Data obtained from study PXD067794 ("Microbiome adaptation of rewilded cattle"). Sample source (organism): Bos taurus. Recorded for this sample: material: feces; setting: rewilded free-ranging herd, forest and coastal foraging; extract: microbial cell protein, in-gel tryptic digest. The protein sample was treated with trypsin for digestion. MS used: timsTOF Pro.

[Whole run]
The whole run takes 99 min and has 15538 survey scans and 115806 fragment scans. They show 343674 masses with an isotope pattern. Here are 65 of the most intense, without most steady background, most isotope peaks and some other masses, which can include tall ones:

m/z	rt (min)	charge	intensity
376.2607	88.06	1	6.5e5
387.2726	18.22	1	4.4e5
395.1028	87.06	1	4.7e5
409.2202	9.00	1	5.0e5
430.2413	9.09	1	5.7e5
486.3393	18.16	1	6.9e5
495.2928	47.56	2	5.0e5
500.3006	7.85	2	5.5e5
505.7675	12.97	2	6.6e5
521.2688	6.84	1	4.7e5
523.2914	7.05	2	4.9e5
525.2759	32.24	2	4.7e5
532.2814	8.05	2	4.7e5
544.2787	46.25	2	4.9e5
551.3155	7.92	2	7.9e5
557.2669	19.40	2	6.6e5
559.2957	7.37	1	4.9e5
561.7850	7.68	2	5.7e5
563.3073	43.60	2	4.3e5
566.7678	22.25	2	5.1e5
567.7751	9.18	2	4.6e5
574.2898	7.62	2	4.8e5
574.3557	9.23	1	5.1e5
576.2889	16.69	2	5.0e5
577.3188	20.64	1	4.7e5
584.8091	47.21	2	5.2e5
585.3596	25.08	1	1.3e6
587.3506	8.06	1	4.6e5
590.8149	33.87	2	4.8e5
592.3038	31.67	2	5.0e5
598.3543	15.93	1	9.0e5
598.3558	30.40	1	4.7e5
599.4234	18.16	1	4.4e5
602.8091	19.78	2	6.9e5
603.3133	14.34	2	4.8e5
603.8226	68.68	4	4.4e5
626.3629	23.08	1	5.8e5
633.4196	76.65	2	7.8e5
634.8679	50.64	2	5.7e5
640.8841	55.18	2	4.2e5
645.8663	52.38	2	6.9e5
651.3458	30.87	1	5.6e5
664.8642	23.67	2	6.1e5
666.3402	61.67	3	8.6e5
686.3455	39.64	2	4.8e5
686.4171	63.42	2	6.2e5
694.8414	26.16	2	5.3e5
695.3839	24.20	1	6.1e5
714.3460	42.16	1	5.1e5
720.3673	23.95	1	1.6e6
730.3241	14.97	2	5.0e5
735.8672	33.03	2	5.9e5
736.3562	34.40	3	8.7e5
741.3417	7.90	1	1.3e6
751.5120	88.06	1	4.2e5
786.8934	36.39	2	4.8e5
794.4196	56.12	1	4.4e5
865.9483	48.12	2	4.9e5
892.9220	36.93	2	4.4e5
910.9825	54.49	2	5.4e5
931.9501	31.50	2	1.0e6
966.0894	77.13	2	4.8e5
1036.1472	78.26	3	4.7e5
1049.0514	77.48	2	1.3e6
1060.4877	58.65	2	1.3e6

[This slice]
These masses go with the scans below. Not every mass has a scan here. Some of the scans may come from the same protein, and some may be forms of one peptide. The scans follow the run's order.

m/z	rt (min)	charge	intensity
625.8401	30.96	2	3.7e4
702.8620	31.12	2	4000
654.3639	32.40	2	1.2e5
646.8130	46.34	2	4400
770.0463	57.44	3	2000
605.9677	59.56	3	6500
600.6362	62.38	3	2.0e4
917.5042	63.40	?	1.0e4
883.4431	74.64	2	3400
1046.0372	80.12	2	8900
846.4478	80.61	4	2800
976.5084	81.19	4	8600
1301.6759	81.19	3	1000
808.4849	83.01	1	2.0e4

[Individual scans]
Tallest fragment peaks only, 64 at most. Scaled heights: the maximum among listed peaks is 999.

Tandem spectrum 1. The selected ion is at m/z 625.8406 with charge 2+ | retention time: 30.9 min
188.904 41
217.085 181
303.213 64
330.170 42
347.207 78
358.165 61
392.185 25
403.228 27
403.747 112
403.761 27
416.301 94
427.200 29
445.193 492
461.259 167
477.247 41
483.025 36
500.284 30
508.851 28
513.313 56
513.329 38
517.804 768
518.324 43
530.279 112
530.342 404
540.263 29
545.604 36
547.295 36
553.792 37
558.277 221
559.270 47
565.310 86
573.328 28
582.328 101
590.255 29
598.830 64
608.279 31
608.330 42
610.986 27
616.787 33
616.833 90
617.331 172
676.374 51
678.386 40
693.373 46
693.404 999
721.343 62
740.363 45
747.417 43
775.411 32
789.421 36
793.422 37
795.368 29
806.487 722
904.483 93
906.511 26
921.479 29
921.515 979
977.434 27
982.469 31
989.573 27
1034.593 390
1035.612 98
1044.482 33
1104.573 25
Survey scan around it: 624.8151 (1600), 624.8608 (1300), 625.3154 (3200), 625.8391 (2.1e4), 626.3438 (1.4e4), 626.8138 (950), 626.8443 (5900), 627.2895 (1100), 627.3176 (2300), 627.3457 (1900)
Fragment matches:
303.213  y2
416.301  y3
530.342  y4
693.404  y5
347.207  y5++
806.487  y6
403.747  y6++
921.515  y7
461.259  y7++
1034.593  y8
517.804  y8++
582.328  y9++
217.085  b2
330.170  b3
445.193  b4
558.277  b5
721.343  b6
1104.573  b9
513.313  y4-NH3
676.374  y5-NH3
904.483  y7-NH3
573.328  y9-H2O++
540.263  b5-H2O
530.279  a5
616.833  p-H2O++
617.331  p-NH3++
392.185  int DLY
547.295  int YNIR
Leading candidate: SEIDLYNIRK
Confidence: high
Runners-up: none close
Protein: Annexin A5 (ANXA5, P81287)

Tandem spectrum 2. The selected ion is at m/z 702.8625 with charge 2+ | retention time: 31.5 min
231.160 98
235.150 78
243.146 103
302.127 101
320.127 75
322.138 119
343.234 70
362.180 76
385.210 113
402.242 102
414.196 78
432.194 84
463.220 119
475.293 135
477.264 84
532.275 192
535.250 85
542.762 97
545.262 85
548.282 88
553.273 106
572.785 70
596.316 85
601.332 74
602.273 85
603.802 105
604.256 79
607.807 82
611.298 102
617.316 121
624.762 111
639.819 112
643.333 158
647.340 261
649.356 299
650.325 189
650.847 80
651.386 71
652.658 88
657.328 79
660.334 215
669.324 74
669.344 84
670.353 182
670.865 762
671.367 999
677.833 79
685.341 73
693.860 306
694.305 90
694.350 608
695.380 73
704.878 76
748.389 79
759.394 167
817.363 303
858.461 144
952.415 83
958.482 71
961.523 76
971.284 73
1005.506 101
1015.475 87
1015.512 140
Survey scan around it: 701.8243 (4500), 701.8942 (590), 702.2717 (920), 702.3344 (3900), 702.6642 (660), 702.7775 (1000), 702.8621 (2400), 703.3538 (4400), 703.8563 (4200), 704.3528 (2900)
Fragment matches:
657.328  y5
958.482  y8
1015.512  y9
243.146  b2
548.282  b5
748.389  b7
343.234  y3-CH4SO
572.785  y10-H2O++
617.316  b6-H2O
670.865  p-CH4SO++
693.860  p-H2O++
694.350  p-NH3++
671.367  p-CH4SO++ isotope
Leading candidate: KNFGTSLYSM[Oxidation]IK
Confidence: fairly high
Runners-up: none close
Protein: Annexin A5 (ANXA5, P81287)

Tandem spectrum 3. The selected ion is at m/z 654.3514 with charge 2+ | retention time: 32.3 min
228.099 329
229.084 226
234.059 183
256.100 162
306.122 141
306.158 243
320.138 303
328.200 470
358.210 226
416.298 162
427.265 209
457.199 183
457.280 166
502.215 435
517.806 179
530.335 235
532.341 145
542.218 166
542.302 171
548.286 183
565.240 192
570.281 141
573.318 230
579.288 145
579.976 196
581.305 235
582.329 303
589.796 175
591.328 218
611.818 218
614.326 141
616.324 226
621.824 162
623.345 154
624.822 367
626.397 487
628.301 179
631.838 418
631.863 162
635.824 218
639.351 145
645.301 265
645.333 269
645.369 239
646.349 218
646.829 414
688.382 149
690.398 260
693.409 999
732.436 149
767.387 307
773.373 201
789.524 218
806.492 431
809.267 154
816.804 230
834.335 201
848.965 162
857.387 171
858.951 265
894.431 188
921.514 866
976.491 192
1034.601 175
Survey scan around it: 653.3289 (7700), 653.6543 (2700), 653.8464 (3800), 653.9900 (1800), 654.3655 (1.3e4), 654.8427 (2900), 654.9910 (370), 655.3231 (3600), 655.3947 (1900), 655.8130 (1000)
Relative to scan 1, this peptide measures about 57.02 Da heavier. Recurring here: scan 1's y3, y4, y5, y6, y7, y8, y8++ and y9++. Moved by the same mass: that scan's b4 to 502.215.
Fragment matches:
416.298  y3
530.335  y4
693.409  y5
806.492  y6
921.514  y7
1034.601  y8
517.806  y8++
582.329  y9++
502.215  b4
581.305  b9++
573.318  y9-H2O++
Leading candidate: [Carbamidomethyl]-SEIDLYNIRK
Confidence: fairly high
Runners-up: none close
Protein: Annexin A5 (ANXA5, P81287)

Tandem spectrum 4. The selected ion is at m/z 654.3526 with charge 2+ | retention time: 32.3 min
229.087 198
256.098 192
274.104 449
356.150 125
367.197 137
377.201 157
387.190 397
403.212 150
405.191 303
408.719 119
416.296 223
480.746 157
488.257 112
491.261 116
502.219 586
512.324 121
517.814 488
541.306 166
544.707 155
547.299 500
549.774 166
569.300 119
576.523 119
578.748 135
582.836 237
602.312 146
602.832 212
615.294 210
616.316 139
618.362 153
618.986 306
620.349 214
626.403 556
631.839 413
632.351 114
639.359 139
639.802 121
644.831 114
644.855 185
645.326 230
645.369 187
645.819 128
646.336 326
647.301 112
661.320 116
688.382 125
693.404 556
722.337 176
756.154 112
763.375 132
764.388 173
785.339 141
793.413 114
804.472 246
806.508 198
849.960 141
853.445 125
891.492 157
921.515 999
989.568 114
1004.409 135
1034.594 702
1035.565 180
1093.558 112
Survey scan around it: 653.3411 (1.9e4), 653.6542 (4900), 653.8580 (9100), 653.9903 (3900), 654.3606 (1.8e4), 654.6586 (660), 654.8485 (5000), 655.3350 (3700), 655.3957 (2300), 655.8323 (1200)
Fragment matches:
416.296  y3
693.404  y5
921.515  y7
1034.594  y8
274.104  b2
387.190  b3
502.219  b4
615.294  b5
256.098  b2-H2O
547.299  int YNIR
Leading candidate: [Carbamidomethyl]-SEIDLYNIRK
Confidence: low
Runners-up: none close
Protein: Annexin A5 (ANXA5, P81287), if the peptide is right

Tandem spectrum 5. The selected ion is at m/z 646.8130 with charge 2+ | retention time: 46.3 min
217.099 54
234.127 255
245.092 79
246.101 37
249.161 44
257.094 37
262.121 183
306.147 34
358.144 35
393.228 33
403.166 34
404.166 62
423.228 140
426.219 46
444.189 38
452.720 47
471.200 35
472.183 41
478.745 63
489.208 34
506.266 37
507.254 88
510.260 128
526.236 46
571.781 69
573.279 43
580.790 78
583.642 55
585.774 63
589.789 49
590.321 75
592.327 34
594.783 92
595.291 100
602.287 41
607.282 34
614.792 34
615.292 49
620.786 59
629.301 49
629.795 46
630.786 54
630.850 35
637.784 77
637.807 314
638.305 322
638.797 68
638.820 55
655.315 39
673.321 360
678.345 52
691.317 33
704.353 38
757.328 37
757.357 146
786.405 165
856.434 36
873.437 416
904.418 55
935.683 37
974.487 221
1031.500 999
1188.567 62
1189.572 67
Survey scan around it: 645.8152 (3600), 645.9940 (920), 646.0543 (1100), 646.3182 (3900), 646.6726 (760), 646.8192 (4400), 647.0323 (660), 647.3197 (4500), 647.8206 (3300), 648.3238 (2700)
Fragment matches:
423.228  y3
510.260  y4
673.321  y5
786.405  y6
873.437  y7
974.487  y8
1031.500  y9
589.789  y10++
262.121  b2
655.315  y5-H2O
478.745  y8-H2O++
507.254  y9-H2O++
580.790  y10-H2O++
245.092  b2-NH3
403.166  b4-NH3
489.208  b5-H2O
602.287  b6-H2O
234.127  a2
637.807  p-H2O++
638.305  p-NH3++
306.147  int FGT
Leading candidate: NFGTSLYSM[Dioxidation]IK
Confidence: fairly high
Runners-up: none close
Protein: Annexin A5 (ANXA5, P81287)

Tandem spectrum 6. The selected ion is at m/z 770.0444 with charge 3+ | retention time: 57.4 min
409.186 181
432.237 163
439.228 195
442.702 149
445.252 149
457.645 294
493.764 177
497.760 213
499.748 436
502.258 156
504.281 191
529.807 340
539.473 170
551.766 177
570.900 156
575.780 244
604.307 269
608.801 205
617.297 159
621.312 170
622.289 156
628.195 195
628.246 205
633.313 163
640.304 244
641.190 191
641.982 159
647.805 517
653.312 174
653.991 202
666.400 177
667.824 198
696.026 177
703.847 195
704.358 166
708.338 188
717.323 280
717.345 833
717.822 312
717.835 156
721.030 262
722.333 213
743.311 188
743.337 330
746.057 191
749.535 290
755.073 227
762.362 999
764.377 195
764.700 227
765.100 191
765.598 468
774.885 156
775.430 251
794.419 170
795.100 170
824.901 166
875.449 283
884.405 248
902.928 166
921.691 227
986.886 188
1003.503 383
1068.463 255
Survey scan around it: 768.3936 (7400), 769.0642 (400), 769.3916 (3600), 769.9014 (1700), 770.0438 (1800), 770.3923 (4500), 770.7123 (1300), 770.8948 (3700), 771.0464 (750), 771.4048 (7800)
Fragment matches:
504.281  y4
633.313  y5
762.362  y6
875.449  y7
1003.503  y8
502.258  y8++
575.780  y9++
604.307  y10++
647.805  y11++
704.358  y12++
653.312  b11++
717.345  b12++
902.928  b15++
442.702  b7-NH3++
708.338  b12-H2O++
764.377  p-NH3+++
Leading candidate: VFDKYM[Oxidation]TISGFQIEETIDR
Confidence: high
Runners-up: none close
Protein: Annexin A5 (ANXA5, P81287)

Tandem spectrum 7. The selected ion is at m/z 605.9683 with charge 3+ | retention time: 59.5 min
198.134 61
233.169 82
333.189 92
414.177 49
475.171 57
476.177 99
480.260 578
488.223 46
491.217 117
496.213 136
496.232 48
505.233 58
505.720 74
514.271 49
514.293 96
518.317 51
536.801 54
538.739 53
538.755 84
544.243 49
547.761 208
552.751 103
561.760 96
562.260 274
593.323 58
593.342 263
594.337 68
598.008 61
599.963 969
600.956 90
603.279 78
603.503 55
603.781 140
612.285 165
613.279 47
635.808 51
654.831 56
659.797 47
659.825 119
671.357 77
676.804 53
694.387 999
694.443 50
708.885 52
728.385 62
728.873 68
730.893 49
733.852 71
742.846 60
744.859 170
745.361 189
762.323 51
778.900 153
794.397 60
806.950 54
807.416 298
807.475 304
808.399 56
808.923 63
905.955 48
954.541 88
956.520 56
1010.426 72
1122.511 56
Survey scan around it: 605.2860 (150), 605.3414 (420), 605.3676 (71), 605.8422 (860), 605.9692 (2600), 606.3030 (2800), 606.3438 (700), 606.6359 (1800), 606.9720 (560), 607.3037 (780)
Fragment matches:
333.189  y3
480.260  y4
593.342  y5
694.387  y6
807.475  y7
954.541  y8
728.385  y12++
778.900  y13++
807.416  y14++
476.177  b4
1122.511  b9
561.760  b9++
612.285  b10++
496.213  b8-H2O++
552.751  b9-H2O++
603.279  b10-H2O++
659.825  b11-H2O++
733.852  b12-NH3++
599.963  p-H2O+++
475.171  int TDEE
Leading candidate: W[Oxidation]GTDEEKFITIFGTR
Confidence: fairly high
Runners-up: none close
Protein: Annexin A5 (ANXA5, P81287)

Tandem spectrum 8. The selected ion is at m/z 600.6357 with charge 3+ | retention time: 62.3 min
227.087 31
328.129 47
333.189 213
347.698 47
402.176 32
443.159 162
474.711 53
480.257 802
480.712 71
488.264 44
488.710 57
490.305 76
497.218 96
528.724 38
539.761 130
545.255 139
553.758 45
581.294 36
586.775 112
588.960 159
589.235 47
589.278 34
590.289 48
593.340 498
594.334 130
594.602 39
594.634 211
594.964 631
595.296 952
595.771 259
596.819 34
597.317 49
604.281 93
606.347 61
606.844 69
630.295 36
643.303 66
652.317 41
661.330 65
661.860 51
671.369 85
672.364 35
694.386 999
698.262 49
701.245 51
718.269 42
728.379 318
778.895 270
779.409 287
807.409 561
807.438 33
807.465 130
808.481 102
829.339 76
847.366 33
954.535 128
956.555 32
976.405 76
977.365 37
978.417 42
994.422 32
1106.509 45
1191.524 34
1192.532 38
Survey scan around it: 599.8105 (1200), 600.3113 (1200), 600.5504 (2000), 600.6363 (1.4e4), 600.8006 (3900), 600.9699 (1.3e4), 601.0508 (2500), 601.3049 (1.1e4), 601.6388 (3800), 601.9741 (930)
Compared with scan 7, the neutral mass is about 16.00 Da lighter. The peaks in common include that scan's y4, y5, y6, y7, y8, y12++, y13++ and y14++. Shifted by that mass, divided by the ion's charge: scan 7's b9 to 1106.509, b9++ to 553.758, b10++ to 604.281.
Fragment matches:
333.189  y3
480.257  y4
593.340  y5
694.386  y6
347.698  y6++
807.465  y7
954.535  y8
606.347  y10++
728.379  y12++
778.895  y13++
807.409  y14++
589.235  b5
718.269  b6
497.218  b8++
1106.509  b9
553.758  b9++
604.281  b10++
661.860  y11-H2O++
829.339  b7-NH3
976.405  b8-NH3
488.710  b8-NH3++
545.255  b9-NH3++
595.771  b10-NH3++
652.317  b11-NH3++
594.634  p-H2O+++
594.964  p-NH3+++
490.305  int KFIT
595.296  p-NH3+++ isotope
606.844  y10++ isotope
Leading candidate: WGTDEEKFITIFGTR
Confidence: high
Runners-up: none close
Protein: Annexin A5 (ANXA5, P81287)

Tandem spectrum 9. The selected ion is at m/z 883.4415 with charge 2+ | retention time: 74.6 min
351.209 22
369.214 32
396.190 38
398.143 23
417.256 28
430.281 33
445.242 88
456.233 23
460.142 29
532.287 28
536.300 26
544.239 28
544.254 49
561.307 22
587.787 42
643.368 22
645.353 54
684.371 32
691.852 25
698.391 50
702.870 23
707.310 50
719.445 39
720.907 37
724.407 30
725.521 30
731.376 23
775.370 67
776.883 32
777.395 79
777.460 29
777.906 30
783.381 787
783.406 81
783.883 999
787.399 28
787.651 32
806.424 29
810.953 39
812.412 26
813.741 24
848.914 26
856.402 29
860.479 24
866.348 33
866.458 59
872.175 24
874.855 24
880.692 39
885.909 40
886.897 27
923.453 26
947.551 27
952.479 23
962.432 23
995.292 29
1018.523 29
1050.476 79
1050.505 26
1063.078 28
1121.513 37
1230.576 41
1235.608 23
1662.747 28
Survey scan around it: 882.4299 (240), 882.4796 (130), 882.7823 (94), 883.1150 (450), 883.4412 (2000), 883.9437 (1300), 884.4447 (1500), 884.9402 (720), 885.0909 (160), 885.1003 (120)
Fragment matches:
544.239  y4
707.310  y5
1050.476  y8
1121.513  y9
783.381  y13++
369.214  b4
532.287  b5
645.353  b6
351.209  b4-H2O
698.391  b7-H2O
445.242  int IPAY
783.883  y13++ isotope
Leading candidate: SIPAYLAETLYYAM[Dioxidation]K
Confidence: very low
Runners-up: none close
Protein: Annexin A5 (ANXA5, P81287), if the peptide is right

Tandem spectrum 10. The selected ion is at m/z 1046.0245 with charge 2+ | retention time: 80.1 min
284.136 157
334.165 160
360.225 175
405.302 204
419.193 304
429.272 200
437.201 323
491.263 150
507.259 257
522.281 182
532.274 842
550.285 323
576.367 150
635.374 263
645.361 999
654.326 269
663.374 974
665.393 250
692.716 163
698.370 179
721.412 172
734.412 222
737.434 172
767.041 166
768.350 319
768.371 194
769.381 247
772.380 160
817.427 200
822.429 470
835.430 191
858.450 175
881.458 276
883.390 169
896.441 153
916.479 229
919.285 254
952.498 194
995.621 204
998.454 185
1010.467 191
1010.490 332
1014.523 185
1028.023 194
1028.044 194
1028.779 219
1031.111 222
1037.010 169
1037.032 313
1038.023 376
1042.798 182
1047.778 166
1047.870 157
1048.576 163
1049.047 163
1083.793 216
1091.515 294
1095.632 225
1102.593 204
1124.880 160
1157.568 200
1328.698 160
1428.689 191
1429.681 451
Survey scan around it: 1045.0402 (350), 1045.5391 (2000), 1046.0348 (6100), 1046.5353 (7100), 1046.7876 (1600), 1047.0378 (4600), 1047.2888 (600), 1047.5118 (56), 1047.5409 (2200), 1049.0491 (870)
Fragment matches:
360.225  y3
507.259  y4
654.326  y5
768.371  y6
881.458  y7
1010.490  y8
1157.568  y9
1428.689  y12
437.201  b4
550.285  b5
663.374  b6
835.430  b8
419.193  b4-H2O
532.274  b5-H2O
645.361  b6-H2O
916.479  b9-H2O
635.374  a6
1037.032  p-H2O++
Leading candidate: TSFTLIGDVFELNFM[Oxidation]NVK
Confidence: high
Runners-up: none close
Protein: Dolichyl-diphosphooligosaccharide--protein glycosyltransferase subunit 2 (RPN2, Q3SZI6)

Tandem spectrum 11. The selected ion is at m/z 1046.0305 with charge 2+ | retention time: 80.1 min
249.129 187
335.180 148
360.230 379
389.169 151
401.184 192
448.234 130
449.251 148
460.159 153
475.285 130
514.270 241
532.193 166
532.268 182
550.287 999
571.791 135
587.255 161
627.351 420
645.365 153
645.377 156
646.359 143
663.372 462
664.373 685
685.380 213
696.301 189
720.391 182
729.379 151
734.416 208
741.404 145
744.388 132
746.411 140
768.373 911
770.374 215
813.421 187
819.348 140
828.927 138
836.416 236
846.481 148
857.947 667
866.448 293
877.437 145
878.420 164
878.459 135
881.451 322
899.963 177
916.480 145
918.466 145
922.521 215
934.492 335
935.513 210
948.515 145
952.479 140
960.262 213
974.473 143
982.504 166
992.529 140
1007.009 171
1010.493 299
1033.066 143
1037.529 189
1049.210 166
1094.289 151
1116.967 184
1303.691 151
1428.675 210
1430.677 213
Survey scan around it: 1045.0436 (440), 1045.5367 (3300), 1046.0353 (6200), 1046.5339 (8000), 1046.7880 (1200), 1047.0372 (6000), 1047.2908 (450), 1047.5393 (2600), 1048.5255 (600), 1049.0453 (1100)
Same precursor as scan 10 and at about the same time. The peaks in common include that scan's b5, b6, y3, y6, y7, y8 and y12.
Fragment matches:
360.230  y3
768.373  y6
881.451  y7
1010.493  y8
1428.675  y12
878.459  y15++
550.287  b5
663.372  b6
720.391  b7
934.492  b9
532.268  b5-H2O
645.365  b6-H2O
916.480  b9-H2O
1037.529  p-NH3++
Leading candidate: TSFTLIGDVFELNFM[Oxidation]NVK
Confidence: high
Runners-up: none close
Protein: Dolichyl-diphosphooligosaccharide--protein glycosyltransferase subunit 2 (RPN2, Q3SZI6)

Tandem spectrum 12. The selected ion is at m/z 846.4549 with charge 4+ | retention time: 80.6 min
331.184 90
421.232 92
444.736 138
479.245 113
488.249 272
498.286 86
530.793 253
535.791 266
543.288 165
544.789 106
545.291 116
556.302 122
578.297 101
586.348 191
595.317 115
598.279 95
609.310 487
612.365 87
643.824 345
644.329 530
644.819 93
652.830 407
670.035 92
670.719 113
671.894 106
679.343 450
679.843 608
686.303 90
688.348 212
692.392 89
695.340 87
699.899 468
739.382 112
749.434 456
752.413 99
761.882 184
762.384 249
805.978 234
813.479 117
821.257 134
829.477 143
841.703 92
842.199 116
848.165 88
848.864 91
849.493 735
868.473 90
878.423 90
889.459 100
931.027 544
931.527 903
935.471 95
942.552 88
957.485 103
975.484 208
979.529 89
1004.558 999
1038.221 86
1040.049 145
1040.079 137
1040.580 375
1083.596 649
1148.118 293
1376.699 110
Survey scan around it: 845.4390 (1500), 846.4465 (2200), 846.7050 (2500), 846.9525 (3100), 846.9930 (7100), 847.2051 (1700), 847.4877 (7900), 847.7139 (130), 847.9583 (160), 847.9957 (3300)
Fragment matches:
586.348  y5
813.479  y7
699.899  y14++
749.434  y15++
805.978  y16++
849.493  y17++
931.027  y18++
1004.558  y19++
670.035  y19+++
1040.079  y20++
1083.596  y21++
1148.118  y22++
543.288  b5
444.736  b8++
975.484  b9
488.249  b9++
544.789  b10++
609.310  b11++
652.830  b12++
688.348  b13++
761.882  b14++
957.485  b9-H2O
479.245  b9-H2O++
535.791  b10-H2O++
643.824  b12-H2O++
679.343  b13-H2O++
878.423  b16-NH3++
842.199  p-NH3++++
545.291  b10++ isotope
644.329  b12-H2O++ isotope
679.843  b13-H2O++ isotope
762.384  b14++ isotope
931.527  y18++ isotope
Leading candidate: ASLDRPFTSLESAFYSIVGLSSLGAQVPDVKK
Confidence: fairly high
Runners-up: none close
Protein: Dolichyl-diphosphooligosaccharide--protein glycosyltransferase subunit 2 (RPN2, Q3SZI6)

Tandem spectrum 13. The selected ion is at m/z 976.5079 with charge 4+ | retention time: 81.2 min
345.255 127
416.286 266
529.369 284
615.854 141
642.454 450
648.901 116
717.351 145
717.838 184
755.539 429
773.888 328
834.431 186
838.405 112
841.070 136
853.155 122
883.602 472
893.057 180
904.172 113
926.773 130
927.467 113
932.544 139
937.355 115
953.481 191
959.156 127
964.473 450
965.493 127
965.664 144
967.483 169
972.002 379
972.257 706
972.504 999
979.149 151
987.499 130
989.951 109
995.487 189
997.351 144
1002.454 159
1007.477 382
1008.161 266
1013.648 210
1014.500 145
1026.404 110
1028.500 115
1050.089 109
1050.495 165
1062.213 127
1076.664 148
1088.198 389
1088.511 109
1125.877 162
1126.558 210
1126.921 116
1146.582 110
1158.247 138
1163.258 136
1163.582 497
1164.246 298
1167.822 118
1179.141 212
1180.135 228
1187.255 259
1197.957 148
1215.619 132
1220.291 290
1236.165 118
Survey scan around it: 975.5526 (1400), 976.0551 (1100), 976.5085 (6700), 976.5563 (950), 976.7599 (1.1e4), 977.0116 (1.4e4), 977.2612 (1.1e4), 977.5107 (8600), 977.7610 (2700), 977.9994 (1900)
Fragment matches:
345.255  y3
416.286  y4
529.369  y5
642.454  y6
755.539  y7
883.602  y8
648.901  y12++
1050.089  y19++
1179.141  y21++
1014.500  b8
717.351  b12++
773.888  b13++
838.405  b14++
926.773  b24+++
964.473  b25+++
1007.477  b26+++
1163.258  b30+++
972.002  p-H2O++++
972.257  p-NH3++++
972.504  p-NH3++++ isotope
1163.582  b30+++ isotope
Leading candidate: VFDKYM[Oxidation]TISGFQIEETIDRETSGNLEQLLLAVVK
Confidence: fairly high
Runners-up: none close
Protein: Annexin A5 (ANXA5, P81287)

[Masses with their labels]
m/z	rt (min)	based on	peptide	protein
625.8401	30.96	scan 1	SEIDLYNIRK	ANXA5
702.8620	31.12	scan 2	KNFGTSLYSM[Oxidation]IK	ANXA5
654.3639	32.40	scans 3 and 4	[Carbamidomethyl]-SEIDLYNIRK	ANXA5
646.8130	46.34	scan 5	NFGTSLYSM[Dioxidation]IK	ANXA5
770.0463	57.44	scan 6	VFDKYM[Oxidation]TISGFQIEETIDR	ANXA5
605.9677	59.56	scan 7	W[Oxidation]GTDEEKFITIFGTR	ANXA5
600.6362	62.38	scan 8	WGTDEEKFITIFGTR	ANXA5
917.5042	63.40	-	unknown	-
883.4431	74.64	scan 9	SIPAYLAETLYYAM[Dioxidation]K (only a guess)	ANXA5, if the peptide is right
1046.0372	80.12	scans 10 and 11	TSFTLIGDVFELNFM[Oxidation]NVK	RPN2
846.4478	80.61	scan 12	ASLDRPFTSLESAFYSIVGLSSLGAQVPDVKK	RPN2
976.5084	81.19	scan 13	VFDKYM[Oxidation]TISGFQIEETIDRETSGNLEQLLLAVVK	ANXA5
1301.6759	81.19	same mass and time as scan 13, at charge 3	VFDKYM[Oxidation]TISGFQIEETIDRETSGNLEQLLLAVVK	ANXA5
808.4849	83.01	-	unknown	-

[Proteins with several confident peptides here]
- Scans 1, 2, 3, 5, 6, 7, 8 and 13: 6 peptides of Annexin A5 (ANXA5, P81287). These scans cover residues 187-201, 209-242, 277-286 and 290-301 of its 321 residues. Scans 4 and 9 may belong here too.
- Scans 10, 11 and 12: 2 peptides of Dolichyl-diphosphooligosaccharide--protein glycosyltransferase subunit 2 (RPN2, Q3SZI6). These scans cover residues 39-70 and 323-340 of its 631 residues.